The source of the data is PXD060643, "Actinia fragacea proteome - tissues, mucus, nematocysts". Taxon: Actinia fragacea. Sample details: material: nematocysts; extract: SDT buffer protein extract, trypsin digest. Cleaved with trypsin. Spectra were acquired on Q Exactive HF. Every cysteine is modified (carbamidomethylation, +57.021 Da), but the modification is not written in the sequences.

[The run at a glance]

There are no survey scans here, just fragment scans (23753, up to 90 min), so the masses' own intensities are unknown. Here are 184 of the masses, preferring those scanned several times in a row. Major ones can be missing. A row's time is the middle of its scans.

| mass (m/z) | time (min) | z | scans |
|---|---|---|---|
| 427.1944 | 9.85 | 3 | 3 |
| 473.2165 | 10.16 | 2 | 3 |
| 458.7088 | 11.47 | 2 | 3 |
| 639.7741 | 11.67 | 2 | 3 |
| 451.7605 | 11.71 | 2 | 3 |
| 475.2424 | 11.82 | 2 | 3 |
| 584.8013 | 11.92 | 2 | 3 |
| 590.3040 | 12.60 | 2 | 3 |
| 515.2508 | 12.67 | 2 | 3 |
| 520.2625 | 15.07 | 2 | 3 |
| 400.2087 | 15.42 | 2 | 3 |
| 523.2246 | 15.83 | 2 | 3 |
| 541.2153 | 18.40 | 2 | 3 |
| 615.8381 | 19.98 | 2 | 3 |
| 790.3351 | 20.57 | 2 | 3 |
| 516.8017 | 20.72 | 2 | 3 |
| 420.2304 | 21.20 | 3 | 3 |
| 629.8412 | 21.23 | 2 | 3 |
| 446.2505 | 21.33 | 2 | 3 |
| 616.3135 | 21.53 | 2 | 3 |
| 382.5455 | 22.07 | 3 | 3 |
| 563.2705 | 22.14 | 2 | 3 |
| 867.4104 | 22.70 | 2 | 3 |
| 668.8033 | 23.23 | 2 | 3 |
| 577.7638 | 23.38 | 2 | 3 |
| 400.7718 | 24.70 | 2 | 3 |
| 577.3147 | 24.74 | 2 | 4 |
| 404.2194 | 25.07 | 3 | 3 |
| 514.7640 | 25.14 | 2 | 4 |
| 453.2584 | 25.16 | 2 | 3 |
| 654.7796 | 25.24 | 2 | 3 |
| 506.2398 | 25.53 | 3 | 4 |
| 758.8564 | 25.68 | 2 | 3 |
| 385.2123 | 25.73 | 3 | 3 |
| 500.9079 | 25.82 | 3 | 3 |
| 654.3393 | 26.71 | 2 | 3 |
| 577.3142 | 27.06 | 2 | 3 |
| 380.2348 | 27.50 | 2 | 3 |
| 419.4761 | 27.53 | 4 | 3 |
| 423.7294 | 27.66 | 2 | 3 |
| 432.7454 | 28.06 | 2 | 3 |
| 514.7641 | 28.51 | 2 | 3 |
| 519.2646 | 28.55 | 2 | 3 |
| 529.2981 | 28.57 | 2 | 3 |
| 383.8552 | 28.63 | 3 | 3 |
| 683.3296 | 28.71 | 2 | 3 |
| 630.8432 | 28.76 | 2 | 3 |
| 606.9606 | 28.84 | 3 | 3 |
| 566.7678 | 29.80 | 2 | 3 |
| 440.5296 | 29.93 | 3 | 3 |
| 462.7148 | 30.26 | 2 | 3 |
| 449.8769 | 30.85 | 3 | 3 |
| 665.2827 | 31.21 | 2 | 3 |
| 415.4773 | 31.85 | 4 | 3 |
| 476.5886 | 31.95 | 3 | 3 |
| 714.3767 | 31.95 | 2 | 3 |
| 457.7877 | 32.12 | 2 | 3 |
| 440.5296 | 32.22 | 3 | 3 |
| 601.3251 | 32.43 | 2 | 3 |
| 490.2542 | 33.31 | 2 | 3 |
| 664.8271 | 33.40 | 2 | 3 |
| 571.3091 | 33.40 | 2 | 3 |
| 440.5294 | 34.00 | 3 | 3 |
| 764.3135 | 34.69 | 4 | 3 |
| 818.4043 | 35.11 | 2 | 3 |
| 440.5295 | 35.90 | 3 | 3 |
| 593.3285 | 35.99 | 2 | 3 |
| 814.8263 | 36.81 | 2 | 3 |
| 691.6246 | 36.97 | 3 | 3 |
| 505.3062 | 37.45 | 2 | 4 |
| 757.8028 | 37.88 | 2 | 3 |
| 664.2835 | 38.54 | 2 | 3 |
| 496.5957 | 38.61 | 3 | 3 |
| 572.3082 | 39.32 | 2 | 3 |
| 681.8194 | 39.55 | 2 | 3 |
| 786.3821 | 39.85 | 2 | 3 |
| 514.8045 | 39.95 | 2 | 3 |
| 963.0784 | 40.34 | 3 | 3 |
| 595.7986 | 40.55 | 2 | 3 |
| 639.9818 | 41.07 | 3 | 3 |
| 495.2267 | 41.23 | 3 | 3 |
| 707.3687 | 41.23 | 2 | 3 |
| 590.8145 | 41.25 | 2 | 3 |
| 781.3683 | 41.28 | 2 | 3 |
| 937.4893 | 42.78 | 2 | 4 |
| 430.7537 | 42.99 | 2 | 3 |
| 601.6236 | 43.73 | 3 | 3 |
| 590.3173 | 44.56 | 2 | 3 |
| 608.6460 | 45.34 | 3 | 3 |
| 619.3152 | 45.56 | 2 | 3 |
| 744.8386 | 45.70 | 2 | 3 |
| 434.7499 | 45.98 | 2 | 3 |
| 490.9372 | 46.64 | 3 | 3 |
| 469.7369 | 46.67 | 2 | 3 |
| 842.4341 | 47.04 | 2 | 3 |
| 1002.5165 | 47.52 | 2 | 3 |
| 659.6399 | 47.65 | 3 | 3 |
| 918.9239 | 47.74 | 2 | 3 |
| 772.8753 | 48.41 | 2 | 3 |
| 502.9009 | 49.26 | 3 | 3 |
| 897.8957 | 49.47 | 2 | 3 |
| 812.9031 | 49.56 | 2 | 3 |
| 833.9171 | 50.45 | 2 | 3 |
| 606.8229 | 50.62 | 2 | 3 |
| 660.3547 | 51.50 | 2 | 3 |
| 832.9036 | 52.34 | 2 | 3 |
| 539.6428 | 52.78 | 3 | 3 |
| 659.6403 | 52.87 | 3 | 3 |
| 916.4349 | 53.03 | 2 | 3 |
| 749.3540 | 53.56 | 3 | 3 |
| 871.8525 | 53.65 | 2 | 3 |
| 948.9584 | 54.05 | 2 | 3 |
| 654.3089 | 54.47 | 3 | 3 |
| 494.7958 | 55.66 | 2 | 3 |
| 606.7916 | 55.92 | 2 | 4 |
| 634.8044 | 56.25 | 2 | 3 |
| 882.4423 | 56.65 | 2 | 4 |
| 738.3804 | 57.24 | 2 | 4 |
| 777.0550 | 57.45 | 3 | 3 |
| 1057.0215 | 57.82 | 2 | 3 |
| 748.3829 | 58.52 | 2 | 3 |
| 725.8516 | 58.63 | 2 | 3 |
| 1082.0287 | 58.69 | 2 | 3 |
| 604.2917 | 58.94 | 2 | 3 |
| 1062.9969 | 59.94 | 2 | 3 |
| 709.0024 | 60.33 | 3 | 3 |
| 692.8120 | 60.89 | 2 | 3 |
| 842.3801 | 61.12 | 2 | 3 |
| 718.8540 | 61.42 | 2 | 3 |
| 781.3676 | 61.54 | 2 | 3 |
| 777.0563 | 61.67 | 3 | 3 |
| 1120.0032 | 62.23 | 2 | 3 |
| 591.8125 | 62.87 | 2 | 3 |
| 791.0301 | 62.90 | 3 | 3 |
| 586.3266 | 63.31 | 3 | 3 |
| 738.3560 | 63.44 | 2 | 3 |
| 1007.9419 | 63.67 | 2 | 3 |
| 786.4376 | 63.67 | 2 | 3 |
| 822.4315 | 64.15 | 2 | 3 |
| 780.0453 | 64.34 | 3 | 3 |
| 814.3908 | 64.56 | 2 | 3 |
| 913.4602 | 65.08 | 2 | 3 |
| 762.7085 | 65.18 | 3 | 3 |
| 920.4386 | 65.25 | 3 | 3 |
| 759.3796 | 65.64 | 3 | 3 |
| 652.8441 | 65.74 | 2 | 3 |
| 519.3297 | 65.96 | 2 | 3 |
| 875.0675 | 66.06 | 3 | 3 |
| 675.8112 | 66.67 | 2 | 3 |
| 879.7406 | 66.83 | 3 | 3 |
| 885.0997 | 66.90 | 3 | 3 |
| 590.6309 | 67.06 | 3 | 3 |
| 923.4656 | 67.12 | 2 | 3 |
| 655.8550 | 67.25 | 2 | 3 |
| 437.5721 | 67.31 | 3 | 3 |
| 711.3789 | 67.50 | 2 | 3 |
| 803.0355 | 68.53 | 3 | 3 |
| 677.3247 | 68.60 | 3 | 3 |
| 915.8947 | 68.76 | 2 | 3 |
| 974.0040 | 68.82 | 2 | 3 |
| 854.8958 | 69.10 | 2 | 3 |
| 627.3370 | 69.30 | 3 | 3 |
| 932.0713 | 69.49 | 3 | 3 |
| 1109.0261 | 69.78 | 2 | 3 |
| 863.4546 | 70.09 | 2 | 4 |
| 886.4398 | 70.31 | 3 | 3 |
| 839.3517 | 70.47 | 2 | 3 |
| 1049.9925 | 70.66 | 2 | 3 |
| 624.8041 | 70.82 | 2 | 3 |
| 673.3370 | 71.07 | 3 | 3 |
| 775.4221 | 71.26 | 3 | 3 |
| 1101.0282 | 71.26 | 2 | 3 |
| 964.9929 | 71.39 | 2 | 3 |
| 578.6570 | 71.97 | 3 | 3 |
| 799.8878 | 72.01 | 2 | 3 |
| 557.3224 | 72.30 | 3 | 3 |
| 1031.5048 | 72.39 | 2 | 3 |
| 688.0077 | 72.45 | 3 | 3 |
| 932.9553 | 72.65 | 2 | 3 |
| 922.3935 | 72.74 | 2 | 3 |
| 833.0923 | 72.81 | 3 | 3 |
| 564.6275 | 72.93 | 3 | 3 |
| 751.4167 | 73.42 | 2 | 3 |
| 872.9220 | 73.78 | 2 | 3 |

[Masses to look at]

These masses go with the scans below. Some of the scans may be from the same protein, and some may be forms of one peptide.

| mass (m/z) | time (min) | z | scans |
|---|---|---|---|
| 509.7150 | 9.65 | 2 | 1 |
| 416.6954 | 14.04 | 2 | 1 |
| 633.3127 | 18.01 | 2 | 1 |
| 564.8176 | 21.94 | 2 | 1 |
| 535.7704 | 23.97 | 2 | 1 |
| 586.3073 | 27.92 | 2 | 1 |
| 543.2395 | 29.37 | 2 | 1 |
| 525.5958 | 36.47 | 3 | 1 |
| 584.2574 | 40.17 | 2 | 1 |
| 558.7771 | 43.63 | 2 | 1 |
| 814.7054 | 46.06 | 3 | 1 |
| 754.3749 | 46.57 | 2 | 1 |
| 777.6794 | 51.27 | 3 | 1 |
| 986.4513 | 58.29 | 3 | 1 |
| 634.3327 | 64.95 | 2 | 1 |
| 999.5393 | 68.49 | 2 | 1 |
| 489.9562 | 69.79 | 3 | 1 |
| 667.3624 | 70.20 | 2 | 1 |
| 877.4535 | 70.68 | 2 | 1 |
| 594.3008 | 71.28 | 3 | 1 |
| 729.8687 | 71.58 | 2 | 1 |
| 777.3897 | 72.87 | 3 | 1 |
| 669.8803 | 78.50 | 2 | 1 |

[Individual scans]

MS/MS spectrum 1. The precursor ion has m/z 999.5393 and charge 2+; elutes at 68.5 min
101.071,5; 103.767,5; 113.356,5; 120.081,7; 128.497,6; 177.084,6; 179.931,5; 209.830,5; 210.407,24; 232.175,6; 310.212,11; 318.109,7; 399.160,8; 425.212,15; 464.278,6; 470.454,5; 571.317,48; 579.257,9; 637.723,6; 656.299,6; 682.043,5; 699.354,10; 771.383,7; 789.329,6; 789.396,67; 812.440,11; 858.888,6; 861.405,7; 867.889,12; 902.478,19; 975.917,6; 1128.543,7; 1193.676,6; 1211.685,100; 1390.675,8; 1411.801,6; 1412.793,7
Peak assignments:
y5	579.26
y7 +PL	789.40
y8 +L	902.48
y11 +PIV	1211.69
y13 +SI	1411.80
y7-H2O	771.38
y11-H2O	1193.68
b7-H2O	656.30
PIV internal	310.21
immonium Q	101.07
y13 iso1	1412.79
Peptide: ASVSNQSIPIVLPLSTEDK, probability 90%

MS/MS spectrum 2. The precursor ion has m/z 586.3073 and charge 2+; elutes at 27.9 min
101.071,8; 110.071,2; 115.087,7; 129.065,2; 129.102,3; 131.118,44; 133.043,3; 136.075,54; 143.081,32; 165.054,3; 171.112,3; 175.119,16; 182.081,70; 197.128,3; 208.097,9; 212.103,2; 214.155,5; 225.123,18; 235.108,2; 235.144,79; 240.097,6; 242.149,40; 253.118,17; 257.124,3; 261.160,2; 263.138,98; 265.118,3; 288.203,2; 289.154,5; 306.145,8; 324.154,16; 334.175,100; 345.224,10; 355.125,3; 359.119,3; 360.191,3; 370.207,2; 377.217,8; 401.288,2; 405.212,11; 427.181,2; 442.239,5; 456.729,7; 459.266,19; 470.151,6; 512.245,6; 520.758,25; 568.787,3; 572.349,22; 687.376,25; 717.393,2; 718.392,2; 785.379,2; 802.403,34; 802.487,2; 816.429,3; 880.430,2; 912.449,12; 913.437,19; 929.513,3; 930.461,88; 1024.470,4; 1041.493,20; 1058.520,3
Peak assignments:
y1 +R	175.12
y2 +I	288.20
y3 +G	345.22
y4 +N	459.27
y5 +I	572.35
y6 +D	687.38
y7 +D	802.40
y8 +Q	930.46
y9 +Q	1058.52
b2 +LQ	242.15
b3 +Q	370.21
y4-NH3	442.24
y7-NH3	785.38
y8-H2O	912.45
y8-NH3	913.44
y8-H2O 2+	456.73
y9-NH3	1041.49
y9-H2O 2+	520.76
b2-NH3	225.12
a2	214.16
QDD internal	359.12
immonium Q	101.07
Peptide: LQQDDINGIR, probability 99%

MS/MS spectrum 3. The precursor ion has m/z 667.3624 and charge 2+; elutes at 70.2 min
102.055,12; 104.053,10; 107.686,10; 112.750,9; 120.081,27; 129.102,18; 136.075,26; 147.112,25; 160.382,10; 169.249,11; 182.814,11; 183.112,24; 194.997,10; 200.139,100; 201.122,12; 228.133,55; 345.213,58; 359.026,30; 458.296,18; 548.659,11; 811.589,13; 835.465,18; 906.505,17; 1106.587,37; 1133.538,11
Peak assignments:
y1 +K	147.11
y3 +PT	345.21
y4 +L	458.30
y7 +FMV	835.47
y8 +A	906.51
y10 +AE	1106.59
b2 +NL	228.13
y1-H2O	129.10
a2	200.14
immonium E	102.06
immonium M	104.05
immonium F	120.08
Peptide: NLAEAFMVLPTK, probability 99%

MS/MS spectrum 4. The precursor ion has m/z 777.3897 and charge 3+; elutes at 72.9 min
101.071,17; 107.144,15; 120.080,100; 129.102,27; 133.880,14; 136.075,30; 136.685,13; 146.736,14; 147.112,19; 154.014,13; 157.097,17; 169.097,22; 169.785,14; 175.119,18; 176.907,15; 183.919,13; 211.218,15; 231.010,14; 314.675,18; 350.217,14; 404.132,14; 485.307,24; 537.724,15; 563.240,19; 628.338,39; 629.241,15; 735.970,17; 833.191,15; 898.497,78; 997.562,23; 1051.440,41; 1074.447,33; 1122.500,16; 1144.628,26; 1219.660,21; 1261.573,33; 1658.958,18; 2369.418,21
Peak assignments: none
Peptide: not identified

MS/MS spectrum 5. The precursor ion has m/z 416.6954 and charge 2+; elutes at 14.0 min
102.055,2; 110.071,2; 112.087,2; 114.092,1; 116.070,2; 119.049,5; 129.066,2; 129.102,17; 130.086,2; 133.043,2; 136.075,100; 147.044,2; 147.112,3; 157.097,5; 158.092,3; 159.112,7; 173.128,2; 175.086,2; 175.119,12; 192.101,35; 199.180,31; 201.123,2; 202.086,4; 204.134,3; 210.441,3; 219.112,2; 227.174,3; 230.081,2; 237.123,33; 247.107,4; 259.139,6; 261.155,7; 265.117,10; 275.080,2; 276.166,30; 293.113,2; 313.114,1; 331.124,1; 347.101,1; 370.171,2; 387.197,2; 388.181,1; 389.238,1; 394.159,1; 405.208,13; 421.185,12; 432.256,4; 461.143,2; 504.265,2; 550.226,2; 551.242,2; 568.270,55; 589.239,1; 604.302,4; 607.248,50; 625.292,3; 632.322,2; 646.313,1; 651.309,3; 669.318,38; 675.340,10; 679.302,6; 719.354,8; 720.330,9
Peak assignments: none
Peptide: unidentified

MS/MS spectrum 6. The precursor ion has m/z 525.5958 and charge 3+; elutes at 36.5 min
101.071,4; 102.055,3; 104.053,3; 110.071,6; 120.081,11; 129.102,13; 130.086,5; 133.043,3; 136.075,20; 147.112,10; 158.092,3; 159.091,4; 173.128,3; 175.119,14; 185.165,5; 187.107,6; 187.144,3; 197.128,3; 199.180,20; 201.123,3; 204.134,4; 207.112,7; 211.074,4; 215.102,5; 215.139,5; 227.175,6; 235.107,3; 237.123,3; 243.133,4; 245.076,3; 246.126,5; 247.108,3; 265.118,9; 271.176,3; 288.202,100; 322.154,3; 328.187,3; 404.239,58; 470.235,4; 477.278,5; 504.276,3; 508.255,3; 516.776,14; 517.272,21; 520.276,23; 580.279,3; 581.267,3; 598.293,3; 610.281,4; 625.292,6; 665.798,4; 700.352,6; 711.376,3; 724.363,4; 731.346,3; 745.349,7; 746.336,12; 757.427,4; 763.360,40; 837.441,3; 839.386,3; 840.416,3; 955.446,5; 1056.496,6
Peak assignments:
y1 +K	147.11
y2 +G	204.13
y4 +HE	470.24
y5 +Q	598.29
y6 +I	711.38
y7 +E	840.42
y8 +D	955.45
y9 +T	1056.50
y10 2+ +Y	610.28
y12 2+ +LE	731.35
b2 +LL	227.18
y1-H2O	129.10
y1-NH3	130.09
y2-NH3	187.11
y5-H2O	580.28
y5-NH3	581.27
y11-H2O 2+	665.80
a2	199.18
immonium Q	101.07
immonium E	102.06
immonium H	110.07
immonium Y	136.08
Peptide: LLEYTDEIQHEGK, probability 99%

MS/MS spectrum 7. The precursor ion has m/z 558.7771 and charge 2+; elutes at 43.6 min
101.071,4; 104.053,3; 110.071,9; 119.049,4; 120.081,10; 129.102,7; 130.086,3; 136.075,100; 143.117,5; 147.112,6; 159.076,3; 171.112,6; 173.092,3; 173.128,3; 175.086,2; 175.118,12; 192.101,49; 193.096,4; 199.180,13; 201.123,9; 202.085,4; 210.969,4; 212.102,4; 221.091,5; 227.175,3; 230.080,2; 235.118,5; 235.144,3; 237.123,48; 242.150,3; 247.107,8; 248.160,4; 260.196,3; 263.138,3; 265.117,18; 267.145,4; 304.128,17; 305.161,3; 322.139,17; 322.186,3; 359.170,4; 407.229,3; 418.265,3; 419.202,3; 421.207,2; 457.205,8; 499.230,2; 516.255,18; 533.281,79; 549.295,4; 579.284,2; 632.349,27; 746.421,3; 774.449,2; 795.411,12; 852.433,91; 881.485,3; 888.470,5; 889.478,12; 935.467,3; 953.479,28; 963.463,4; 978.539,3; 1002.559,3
Peak assignments:
y1 +R	175.12
y2 +F	322.19
y4 +PN	533.28
y4 2+	267.15
y5 +V	632.35
y6 +Y	795.41
y7 +G	852.43
y8 +T	953.48
b2 +YT	265.12
b3 +G	322.14
y2-NH3	305.16
y3-NH3	419.20
y4-NH3	516.26
y8-H2O	935.47
b2-H2O	247.11
b3-H2O	304.13
a2	237.12
TG internal	159.08
GY-CO internal	193.10
PN internal	212.10
GY internal	221.09
YV-CO internal	235.14
YV internal	263.14
PNF internal	359.17
TGYV internal	421.21
immonium F	120.08
immonium Y	136.08
Peptide: YTGYVPNFR, probability 99%

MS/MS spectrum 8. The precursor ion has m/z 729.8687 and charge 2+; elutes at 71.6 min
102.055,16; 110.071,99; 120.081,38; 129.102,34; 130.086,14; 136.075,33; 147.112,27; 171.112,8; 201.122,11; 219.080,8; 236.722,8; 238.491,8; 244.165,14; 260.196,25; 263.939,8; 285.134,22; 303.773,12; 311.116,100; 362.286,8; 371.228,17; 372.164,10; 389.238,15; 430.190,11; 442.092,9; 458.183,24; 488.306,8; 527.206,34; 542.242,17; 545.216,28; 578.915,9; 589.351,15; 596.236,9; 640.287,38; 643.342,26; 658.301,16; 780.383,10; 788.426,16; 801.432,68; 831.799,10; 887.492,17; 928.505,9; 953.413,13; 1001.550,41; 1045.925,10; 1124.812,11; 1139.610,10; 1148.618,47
Peak assignments:
y1 +K	147.11
y2 +L	260.20
y3 +E	389.24
y4 +V	488.31
y5 +T	589.35
y7 +PD	801.43
y9 +SI	1001.55
y10 +F	1148.62
y11 2+ +H	643.34
b2 +[Acetyl]-MH	311.12
b3 +F	458.18
b4 +S	545.22
b5 +I	658.30
y1-H2O	129.10
y1-NH3	130.09
y3-H2O	371.23
b4-H2O	527.21
b5-H2O	640.29
b8-H2O	953.41
a3	430.19
SI internal	201.12
HF internal	285.13
HFS internal	372.16
PDTVE internal	542.24
immonium E	102.06
immonium H	110.07
immonium F	120.08
Peptide: [Acetyl]-MHFSIPDTVELK, probability 99%

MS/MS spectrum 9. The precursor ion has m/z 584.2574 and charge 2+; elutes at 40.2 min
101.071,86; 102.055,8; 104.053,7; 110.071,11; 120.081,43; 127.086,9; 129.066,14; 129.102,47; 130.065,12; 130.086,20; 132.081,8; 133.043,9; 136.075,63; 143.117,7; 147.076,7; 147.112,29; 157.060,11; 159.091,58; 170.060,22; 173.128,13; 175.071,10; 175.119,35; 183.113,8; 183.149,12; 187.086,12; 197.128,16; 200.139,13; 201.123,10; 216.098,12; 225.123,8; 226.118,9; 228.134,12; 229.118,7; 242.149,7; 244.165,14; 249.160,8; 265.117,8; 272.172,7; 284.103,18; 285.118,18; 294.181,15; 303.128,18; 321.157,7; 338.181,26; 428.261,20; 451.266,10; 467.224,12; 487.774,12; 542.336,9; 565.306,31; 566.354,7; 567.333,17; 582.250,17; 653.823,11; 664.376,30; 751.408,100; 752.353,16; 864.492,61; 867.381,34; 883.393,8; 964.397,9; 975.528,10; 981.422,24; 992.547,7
Peak assignments:
y1 +R	175.12
y2 +Y	338.18
y3 +E	467.22
y4 +D	582.25
y6 +GL	752.35
y7 +D	867.38
y8 +N	981.42
y2-NH3	321.16
y8-NH3	964.40
b2-NH3	284.10
immonium E	102.06
immonium Y	136.08
immonium W	159.09
Peptide: WNDGLDEYR, probability 99%
Probable second peptide in the scan: SSQLSVNLYR/2 at m/z 583.81, with b2 175.07, b3 303.13, y3 451.27, y4 565.31, y5 664.38, y6 751.41, y7 864.49, y8 992.55

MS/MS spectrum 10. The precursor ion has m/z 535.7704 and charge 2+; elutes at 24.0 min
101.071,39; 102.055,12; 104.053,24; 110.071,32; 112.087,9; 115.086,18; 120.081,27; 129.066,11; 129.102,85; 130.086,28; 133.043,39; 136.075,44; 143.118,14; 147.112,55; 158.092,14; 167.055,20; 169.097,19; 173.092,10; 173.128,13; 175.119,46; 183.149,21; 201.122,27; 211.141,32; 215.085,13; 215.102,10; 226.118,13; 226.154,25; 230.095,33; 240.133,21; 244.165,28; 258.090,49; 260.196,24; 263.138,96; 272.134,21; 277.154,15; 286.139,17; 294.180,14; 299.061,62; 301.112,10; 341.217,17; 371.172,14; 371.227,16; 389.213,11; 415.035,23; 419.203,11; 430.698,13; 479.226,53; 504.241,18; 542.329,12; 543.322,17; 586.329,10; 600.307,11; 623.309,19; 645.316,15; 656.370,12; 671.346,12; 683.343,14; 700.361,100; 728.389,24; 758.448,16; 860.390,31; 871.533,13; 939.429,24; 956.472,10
Peak assignments:
y1 +K	147.11
y4 +ANG	389.21
y5 +D	504.24
y7 +PV	700.36
y8 +C	860.39
y8 2+	430.70
y9 2+ +P	479.23
b2 +LP	211.14
b3 +C	371.17
y1-H2O	129.10
y1-NH3	130.09
y9-H2O	939.43
a2	183.15
VDA internal	286.14
DAN internal	301.11
immonium C(cam)	133.04
Peptide: LPCPVDANGK, probability 99%

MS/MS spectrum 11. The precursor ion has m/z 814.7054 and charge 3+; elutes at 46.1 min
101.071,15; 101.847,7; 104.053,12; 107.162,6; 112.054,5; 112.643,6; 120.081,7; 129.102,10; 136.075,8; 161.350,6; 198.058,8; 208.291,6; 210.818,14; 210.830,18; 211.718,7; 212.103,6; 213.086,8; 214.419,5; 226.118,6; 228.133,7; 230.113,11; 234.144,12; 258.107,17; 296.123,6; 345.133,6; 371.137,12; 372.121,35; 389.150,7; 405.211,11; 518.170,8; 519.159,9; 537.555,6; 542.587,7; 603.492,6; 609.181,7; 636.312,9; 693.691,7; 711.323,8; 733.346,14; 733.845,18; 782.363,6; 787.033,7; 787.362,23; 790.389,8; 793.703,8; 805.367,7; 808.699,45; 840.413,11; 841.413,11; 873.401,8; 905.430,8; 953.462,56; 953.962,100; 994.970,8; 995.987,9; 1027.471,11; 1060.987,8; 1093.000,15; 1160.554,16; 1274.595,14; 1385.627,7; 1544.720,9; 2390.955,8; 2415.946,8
Peak assignments:
y2 +SK	234.14
y6	711.32
y7 +A	782.36
y13 2+	733.35
y15 2+ +TL	840.41
y17 2+ +PE	953.46
b2 +QE	258.11
b3 +M	389.15
y1-H2O	129.10
b3-H2O	371.14
b3-NH3	372.12
b4-H2O	518.17
b4-NH3	519.16
a1	101.07
a2	230.11
precursor-NH3 3+	808.70
VASF internal	405.21
immonium M	104.05
immonium F	120.08
y13 2+ iso1	733.85
y17 2+ iso1	953.96
Peptide: QEMM[Oxidation]PETLPDRSEVASFDQSK picked at isotope +1, probability 90%

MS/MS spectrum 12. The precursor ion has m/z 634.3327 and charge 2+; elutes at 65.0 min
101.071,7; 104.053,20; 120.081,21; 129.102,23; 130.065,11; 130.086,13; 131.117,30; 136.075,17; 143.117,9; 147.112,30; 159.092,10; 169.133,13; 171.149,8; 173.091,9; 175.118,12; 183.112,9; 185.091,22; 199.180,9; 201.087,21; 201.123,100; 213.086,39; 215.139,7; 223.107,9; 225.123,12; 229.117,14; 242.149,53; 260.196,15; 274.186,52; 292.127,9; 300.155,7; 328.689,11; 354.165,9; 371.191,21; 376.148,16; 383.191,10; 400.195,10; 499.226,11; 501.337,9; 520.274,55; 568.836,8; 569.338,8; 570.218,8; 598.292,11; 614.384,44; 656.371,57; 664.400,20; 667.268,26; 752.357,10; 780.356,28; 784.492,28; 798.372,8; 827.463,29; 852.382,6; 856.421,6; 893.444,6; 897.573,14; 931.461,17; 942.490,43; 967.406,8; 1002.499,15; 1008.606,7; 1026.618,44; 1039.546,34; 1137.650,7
Peak assignments:
y1 +K	147.11
y2 +I	260.20
y4 +QI	501.34
y5 +Y	664.40
y6 +Y	827.46
y7 +D	942.49
y8 +P	1039.55
y8 2+	520.27
b2 +DL	229.12
y1-H2O	129.10
y1-NH3	130.09
a2	201.12
PDY internal	376.15
DYYQ internal	570.22
PDYYQ internal	667.27
PDYYQI internal	780.36
immonium Q	101.07
immonium Y	136.08
Peptide: DLPDYYQIIK, probability 99%

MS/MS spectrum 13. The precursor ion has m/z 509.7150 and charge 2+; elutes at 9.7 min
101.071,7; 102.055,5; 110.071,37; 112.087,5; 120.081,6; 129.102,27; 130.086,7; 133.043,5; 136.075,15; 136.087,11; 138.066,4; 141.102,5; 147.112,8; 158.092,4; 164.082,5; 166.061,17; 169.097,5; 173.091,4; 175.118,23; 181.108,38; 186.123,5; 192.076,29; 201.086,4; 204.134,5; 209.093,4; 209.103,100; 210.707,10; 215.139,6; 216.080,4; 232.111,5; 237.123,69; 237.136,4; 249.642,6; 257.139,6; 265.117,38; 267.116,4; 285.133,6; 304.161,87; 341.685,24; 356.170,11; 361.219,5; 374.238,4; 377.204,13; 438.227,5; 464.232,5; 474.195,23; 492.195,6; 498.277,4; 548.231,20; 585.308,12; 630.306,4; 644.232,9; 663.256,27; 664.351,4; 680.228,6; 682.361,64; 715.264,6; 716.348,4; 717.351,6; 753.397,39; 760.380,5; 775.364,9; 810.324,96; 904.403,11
Peak assignments:
y1 +R	175.12
y2 +E	304.16
y4 +ED	548.23
y5 +D	663.26
y6 +F	810.32
y7 2+ +H	474.20
b2 +AH	209.10
b3 +F	356.17
b6 +DED	715.26
y1-NH3	158.09
a2	181.11
HF-CO internal	257.14
HF internal	285.13
immonium E	102.06
immonium H	110.07
immonium R-NH3	112.09
immonium F	120.08
Peptide: AHFDEDER, probability 99%

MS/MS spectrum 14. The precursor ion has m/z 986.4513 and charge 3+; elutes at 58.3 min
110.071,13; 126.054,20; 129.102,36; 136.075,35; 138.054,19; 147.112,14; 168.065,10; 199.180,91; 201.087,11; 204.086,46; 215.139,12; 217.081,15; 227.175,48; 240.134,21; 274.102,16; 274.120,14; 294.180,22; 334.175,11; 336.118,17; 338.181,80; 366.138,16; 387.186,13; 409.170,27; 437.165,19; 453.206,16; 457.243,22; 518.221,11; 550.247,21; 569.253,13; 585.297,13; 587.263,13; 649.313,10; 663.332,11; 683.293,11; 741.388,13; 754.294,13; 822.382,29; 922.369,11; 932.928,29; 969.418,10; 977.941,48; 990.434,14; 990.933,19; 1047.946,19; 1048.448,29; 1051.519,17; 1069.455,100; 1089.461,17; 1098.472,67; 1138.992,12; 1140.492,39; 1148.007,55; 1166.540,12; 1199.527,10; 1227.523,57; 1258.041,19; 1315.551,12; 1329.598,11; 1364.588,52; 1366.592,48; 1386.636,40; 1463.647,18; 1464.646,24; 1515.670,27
Peak assignments:
y2 +YR	338.18
y3 +D	453.21
y6 +GED	754.29
y9 +PAF	1069.46
y10 +A	1140.49
y11 +S	1227.52
y12 +H	1364.59
y13 +V	1463.65
y18 2+	932.93
y19 2+ +D	990.43
y20 2+ +D	1047.95
y21 2+ +T	1098.47
y22 2+ +V	1148.01
y24 2+ +GY	1258.04
y25 2+ +D	1315.55
b2 +IL	227.18
b6	663.33
y21-H2O 2+	1089.46
y22-H2O 2+	1138.99
a2	199.18
LT internal	215.14
TD internal	217.08
APA internal	240.13
TDG internal	274.10
DGY internal	336.12
LTDG internal	387.19
TDGY internal	437.17
immonium H	110.07
immonium Y	136.08
y19 2+ iso1	990.93
y20 2+ iso1	1048.45
y13 iso1	1464.65
Peptide: ILTDGYVTDDSGTGVVHSAPAFGEDDYR, probability 99%

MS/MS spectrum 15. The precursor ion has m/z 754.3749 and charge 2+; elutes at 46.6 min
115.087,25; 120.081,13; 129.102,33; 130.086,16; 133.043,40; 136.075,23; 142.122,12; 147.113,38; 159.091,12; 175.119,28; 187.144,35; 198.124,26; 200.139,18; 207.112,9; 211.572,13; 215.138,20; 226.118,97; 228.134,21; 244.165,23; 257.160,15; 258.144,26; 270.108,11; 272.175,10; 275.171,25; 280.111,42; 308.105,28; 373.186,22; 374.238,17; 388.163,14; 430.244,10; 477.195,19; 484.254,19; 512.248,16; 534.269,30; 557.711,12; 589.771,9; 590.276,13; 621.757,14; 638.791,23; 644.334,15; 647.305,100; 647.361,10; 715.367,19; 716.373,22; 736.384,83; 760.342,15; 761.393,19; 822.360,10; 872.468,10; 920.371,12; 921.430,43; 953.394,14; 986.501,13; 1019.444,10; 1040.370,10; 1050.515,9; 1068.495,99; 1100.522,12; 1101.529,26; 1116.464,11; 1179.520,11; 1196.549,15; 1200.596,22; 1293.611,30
Peak assignments:
y1 +K	147.11
y2 +Q	275.17
y3 +V	374.24
y4 +C	534.27
y6 +NL	761.39
y7 +C	921.43
y8 +F	1068.50
y9 +Q	1196.55
y10 +P	1293.61
y10 2+	647.31
b2 +LT	215.14
y1-H2O	129.10
y1-NH3	130.09
y2-H2O	257.16
y2-NH3	258.14
y9-NH3	1179.52
y10-NH3 2+	638.79
a2	187.14
PQF internal	373.19
CNL internal	388.16
PQFCNL internal	760.34
immonium F	120.08
immonium C(cam)	133.04
Peptide: LTPQFCNLCVQK, probability 99%

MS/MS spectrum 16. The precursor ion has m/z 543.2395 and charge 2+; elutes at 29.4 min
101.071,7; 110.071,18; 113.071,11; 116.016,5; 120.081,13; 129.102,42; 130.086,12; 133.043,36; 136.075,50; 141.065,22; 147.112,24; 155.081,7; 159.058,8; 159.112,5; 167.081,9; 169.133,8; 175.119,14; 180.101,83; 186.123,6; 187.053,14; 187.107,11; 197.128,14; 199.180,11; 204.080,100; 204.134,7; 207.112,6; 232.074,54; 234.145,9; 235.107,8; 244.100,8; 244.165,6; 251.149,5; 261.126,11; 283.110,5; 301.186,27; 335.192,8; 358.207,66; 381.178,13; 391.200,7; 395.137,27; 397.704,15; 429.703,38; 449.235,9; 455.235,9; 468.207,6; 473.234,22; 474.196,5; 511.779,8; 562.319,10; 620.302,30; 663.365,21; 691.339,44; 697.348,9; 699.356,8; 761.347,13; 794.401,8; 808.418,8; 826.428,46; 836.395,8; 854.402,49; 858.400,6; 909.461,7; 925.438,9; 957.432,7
Peak assignments:
y1 +K	147.11
y2 +G	204.13
y3 +P	301.19
y4 +G	358.21
y5 +D	473.23
y6 +F	620.30
y7 +A	691.34
y8 +Y	854.40
y9 +A	925.44
b2 +CA	232.07
b3 +Y	395.14
y1-H2O	129.10
y1-NH3	130.09
y2-H2O	186.12
y2-NH3	187.11
y8-H2O	836.40
a1	133.04
a2	204.08
GP internal	155.08
AY-CO internal	207.11
AY internal	235.11
immonium F	120.08
immonium Y	136.08
Peptide: CAYAFDGPGK, probability 99%

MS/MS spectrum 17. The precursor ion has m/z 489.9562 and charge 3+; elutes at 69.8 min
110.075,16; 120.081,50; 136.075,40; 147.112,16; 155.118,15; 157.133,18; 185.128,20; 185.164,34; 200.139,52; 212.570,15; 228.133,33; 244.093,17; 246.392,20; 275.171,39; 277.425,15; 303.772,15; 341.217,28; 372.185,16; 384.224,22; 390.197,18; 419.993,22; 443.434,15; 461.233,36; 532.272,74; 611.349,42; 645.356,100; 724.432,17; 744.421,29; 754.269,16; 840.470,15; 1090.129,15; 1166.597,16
Peak assignments:
y1 +K	147.11
y3 +GA	275.17
y4 +D	390.20
y5 +A	461.23
y6 +A	532.27
y7 +L	645.36
y8 +V	744.42
b2 +NL	228.13
b3 +I	341.22
b6 +VNG	611.35
b7 +L	724.43
y4-H2O	372.19
a2	200.14
LA-CO internal	157.13
LA internal	185.13
ADG internal	244.09
IVNG internal	384.22
Peptide: NLIVNGLVLAADGAK, probability 99%

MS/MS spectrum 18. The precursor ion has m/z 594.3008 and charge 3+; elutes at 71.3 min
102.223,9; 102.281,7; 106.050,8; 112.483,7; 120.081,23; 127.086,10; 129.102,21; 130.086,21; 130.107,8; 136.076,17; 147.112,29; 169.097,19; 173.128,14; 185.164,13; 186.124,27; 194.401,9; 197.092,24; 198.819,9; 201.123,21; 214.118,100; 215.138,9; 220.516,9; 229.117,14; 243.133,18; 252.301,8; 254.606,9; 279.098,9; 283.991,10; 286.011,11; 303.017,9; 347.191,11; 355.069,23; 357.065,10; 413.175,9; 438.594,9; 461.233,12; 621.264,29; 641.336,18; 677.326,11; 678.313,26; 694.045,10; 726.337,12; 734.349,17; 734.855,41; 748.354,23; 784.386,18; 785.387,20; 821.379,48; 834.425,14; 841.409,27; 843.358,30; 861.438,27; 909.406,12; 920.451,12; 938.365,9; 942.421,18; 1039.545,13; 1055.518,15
Peak assignments:
y1 +K	147.11
y3 +AE	347.19
y4 +N	461.23
y5 +C	621.26
y6 +I	734.35
y7 +S	821.38
y8 +V	920.45
y12 2+	678.31
y13 2+ +L	734.86
y14 2+ +V	784.39
y15 2+ +N	841.41
b2 +VN	214.12
b6	677.33
b7 +A	748.35
b8 +L	861.44
y1-H2O	129.10
y1-NH3	130.09
y13-NH3 2+	726.34
b2-NH3	197.09
a2	186.12
SI-CO internal	173.13
SI internal	201.12
Peptide: VNVLNDALVSICNAEK + a sodium ion in place of a proton (+21.982 Da) (site open), probability 90%

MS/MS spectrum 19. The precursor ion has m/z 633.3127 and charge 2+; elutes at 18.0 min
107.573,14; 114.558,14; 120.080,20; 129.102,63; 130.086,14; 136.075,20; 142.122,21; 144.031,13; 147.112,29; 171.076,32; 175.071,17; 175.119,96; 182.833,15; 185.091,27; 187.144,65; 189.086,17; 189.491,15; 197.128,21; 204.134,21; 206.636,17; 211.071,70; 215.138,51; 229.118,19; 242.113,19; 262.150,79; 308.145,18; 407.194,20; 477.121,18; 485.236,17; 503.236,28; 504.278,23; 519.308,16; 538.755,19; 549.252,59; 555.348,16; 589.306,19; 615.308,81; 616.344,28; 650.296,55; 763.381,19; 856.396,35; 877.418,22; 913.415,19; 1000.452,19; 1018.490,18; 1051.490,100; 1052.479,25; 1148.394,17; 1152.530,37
Peak assignments:
y1 +K	147.11
y2 +G	204.13
y5 +TED	549.25
y6 +T	650.30
y7 +I	763.38
y8 +N	877.42
y10 +SS	1051.49
y11 +T	1152.53
b2 +IT	215.14
b5 +SSN	503.24
y1-H2O	129.10
y1-NH3	130.09
b2-H2O	197.13
b5-H2O	485.24
a2	187.14
Peptide: ITSSNITTEDGK, probability 99%

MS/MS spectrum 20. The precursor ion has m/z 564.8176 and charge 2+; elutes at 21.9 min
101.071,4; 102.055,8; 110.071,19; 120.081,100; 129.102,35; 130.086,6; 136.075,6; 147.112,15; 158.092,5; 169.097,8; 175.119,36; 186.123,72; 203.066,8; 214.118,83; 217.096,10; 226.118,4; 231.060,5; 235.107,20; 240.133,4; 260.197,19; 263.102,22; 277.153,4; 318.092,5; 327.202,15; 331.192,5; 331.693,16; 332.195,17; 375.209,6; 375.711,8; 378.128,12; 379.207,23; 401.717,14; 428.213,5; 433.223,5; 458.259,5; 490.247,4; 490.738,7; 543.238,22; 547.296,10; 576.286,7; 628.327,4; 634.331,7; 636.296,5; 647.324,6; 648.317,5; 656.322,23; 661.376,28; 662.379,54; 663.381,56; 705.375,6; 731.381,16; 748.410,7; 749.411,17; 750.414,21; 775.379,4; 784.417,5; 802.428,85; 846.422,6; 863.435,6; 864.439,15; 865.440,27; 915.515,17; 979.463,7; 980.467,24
Peak assignments:
y1 +K	147.11
y2 +I	260.20
y4 +DD	490.25
y6 +SK	705.38
y7 +P	802.43
y7 2+	401.72
y8 +I	915.52
y8 2+	458.26
b2 +NV	214.12
b3 +I	327.20
y1-H2O	129.10
y1-NH3	130.09
y7-H2O	784.42
a2	186.12
PSKD internal	428.21
PSKDD internal	543.24
PSKDDI internal	656.32
Peptide: NVIPSKDDIK, probability 99%
Probable second peptide in the scan: FDDSPGGFKR/2 at m/z 563.27, with y1 175.12, b2 263.10, b3 378.13, y6 661.38, y7 748.41, y8 863.44

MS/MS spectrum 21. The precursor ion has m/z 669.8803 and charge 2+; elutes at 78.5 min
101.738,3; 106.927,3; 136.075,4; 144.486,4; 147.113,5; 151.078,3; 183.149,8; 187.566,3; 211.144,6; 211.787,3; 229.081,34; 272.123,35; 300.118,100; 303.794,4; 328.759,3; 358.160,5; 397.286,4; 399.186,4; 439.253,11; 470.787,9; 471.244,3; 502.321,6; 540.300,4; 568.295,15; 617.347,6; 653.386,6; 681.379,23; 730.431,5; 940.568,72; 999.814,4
Peak assignments:
y1 +K	147.11
y4 +ELI	502.32
y5 +D	617.35
y6 +L	730.43
y8 +PL	940.57
y8 2+	470.79
b2 +[Acetyl]-AD	229.08
b3 +A	300.12
b4 +V	399.19
a3	272.12
PL-CO internal	183.15
PL internal	211.14
LDE internal	358.16
PLLD internal	439.25
LLDE internal	471.24
PLLDE internal	568.30
PLLDEL internal	681.38
Peptide: [Acetyl]-ADAVPLLDELIK, probability 99%

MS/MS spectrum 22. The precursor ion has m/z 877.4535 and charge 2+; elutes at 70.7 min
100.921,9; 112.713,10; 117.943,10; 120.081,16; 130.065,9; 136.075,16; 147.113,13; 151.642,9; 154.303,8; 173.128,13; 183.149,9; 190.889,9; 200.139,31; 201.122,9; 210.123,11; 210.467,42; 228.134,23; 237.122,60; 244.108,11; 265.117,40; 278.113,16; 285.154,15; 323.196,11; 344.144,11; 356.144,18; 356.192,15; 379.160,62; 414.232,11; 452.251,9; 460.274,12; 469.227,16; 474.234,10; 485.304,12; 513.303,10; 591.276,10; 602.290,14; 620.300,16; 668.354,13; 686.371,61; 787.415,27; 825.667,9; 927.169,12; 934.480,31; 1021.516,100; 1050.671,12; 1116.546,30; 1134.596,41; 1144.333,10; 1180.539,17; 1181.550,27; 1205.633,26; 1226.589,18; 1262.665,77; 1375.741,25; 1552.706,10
Peak assignments:
y1 +K	147.11
y4 +ELA	460.27
y6 +PE	686.37
y7 +T	787.42
y8 +F	934.48
y9 +S	1021.52
y10 +I	1134.60
y11 +A	1205.63
y12 +G	1262.67
y13 +L	1375.74
b2 +TY	265.12
b3 +N	379.16
b6 +LGA	620.30
y2-H2O	200.14
y2-NH3	201.12
y6-H2O	668.35
b4-H2O	474.23
b6-H2O	602.29
a2	237.12
NL internal	228.13
YN internal	278.11
NLG internal	285.15
PEE internal	356.14
NLGA internal	356.19
PEEL internal	469.23
immonium F	120.08
immonium Y	136.08
Peptide: TYNLGAISFTPEELAK, probability 99%

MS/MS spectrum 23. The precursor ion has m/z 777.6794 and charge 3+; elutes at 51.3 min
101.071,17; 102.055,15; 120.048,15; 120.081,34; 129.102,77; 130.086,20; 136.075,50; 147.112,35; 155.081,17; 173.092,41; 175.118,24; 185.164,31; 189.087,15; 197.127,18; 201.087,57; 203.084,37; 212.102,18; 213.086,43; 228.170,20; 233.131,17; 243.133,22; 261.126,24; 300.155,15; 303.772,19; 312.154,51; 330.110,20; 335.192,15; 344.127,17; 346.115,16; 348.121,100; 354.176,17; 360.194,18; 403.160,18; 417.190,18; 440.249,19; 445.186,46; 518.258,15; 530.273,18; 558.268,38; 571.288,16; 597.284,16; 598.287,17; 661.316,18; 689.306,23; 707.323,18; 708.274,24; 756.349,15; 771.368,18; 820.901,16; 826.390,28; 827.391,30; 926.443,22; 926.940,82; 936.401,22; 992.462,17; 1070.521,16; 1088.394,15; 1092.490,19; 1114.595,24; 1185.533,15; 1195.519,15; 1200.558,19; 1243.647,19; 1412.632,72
Peak assignments:
y1 +K	147.11
y3 +ST	335.19
y5 +FD	597.28
y7 +TQ[Deamidated]	827.39
y8 +V	926.44
y10 +SG	1070.52
y13 2+ +PDM	707.32
y14 2+ +K	771.37
y15 2+ +V	820.90
y17 2+ +PD	926.94
y18 2+ +M	992.46
b2 +AE	201.09
b3 +M[Oxidation]	348.12
y1-H2O	129.10
y1-NH3	130.09
b3-H2O	330.11
a2	173.09
precursor-CH4SO 3+	756.35
MPD internal	344.13
immonium E	102.06
immonium F	120.08
Peptide: AEM[Oxidation]MPDVKPDMSGVTQ[Deamidated]FDSTK, probability 95%

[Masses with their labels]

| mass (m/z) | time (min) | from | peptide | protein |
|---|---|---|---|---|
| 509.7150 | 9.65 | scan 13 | AHFDEDER | Hatching enzyme-like (A0A6P8HNG7) |
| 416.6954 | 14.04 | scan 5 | unknown | - |
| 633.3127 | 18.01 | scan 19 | ITSSNITTEDGK | Sorting nexin-17 (A0A6P8I5L6) |
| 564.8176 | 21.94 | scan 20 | NVIPSKDDIK | Microtubule-associated protein futsch-like (A0A6P8ICI1) |
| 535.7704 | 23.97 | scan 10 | LPCPVDANGK | Isoleucine--tRNA ligase, cytoplasmic (A0A6P8GZZ4) |
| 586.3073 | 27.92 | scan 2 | LQQDDINGIR | Hatching enzyme-like (A0A6P8HNG7) |
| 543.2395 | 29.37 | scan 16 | CAYAFDGPGK | Hatching enzyme-like (A0A6P8HNG7) |
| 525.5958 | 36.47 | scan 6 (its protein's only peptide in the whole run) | LLEYTDEIQHEGK | Uncharacterized protein LOC116305325 (A0A6P8IVQ3) (rests on one peptide) |
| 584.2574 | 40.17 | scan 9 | WNDGLDEYR | Bifunctional 3'-phosphoadenosine 5'-phosphosulfate synthase-like (A0A6P8IJ58) |
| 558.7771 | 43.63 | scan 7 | YTGYVPNFR | Hatching enzyme-like (A0A6P8HNG7) |
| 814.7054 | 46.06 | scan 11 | QEMM[Oxidation]PETLPDRSEVASFDQSK picked at isotope +1 | Microtubule-associated protein futsch-like (A0A6P8ICI1) |
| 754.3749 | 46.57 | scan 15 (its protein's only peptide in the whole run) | LTPQFCNLCVQK | Peflin (A0A6P8I7V8) (rests on one peptide) |
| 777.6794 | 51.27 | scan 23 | AEM[Oxidation]MPDVKPDMSGVTQ[Deamidated]FDSTK | Microtubule-associated protein futsch-like (A0A6P8ICI1) |
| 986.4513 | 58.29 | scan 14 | ILTDGYVTDDSGTGVVHSAPAFGEDDYR | Isoleucine--tRNA ligase, cytoplasmic (A0A6P8GZZ4) |
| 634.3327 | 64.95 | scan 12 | DLPDYYQIIK | LOW QUALITY PROTEIN: transcription activator BRG1-like (A0A6P8IE62) |
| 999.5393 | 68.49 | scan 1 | ASVSNQSIPIVLPLSTEDK | Bifunctional 3'-phosphoadenosine 5'-phosphosulfate synthase-like (A0A6P8IJ58) |
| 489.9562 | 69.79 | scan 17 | NLIVNGLVLAADGAK | Isoleucine--tRNA ligase, cytoplasmic (A0A6P8GZZ4) |
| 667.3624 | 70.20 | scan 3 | NLAEAFMVLPTK | LOW QUALITY PROTEIN: transcription activator BRG1-like (A0A6P8IE62) |
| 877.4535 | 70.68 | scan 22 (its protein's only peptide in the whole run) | TYNLGAISFTPEELAK | L-threonine 3-dehydrogenase, mitochondrial (A0A6P8IQ47) (rests on one peptide) |
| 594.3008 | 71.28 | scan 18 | VNVLNDALVSICNAEK with a sodium ion in place of a proton (+21.982 Da); the site is not settled | 40S ribosomal protein S15a-like (A0A6P8IRB2) |
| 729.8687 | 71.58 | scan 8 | [Acetyl]-MHFSIPDTVELK | Sorting nexin-17 (A0A6P8I5L6) |
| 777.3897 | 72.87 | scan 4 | unknown | - |
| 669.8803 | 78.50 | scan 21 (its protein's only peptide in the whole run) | [Acetyl]-ADAVPLLDELIK | WD repeat-containing protein 91 (A0A6P8HKZ7) (rests on one peptide) |

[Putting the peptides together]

- Scans 1 and 9: 2 peptides of Bifunctional 3'-phosphoadenosine 5'-phosphosulfate synthase-like (LOC116301877, A0A6P8IJ58, Actinia tenebrosa). These scans cover residues 175-193 and 265-273 of its 500 residues.
- Scans 2, 7, 13 and 16: 4 peptides of Hatching enzyme-like (LOC116291179, A0A6P8HNG7, Actinia tenebrosa). These scans cover residues 165-174, 187-194 and 233-251 of its 301 residues.
- Scans 3 and 12: 2 peptides of LOW QUALITY PROTEIN: transcription activator BRG1-like (LOC116300219, A0A6P8IE62, Actinia tenebrosa). These scans cover residues 1333-1344 and 1346-1355 of its 1544 residues.
- Scans 8 and 19: 2 peptides of Sorting nexin-17 (LOC116298806, A0A6P8I5L6, Actinia tenebrosa). These scans cover residues 1-12 and 321-332 of its 481 residues.
- Scans 10, 14 and 17: 3 peptides of Isoleucine--tRNA ligase, cytoplasmic (LOC116286646, A0A6P8GZZ4, Actinia tenebrosa). These scans cover residues 346-373, 387-396 and 625-639 of its 1209 residues.
- Scans 11, 20 and 23: 3 peptides of Microtubule-associated protein futsch-like (LOC116298974, A0A6P8ICI1, Actinia tenebrosa). These scans cover residues 115-135, 267-287 and 297-306 of its 348 residues.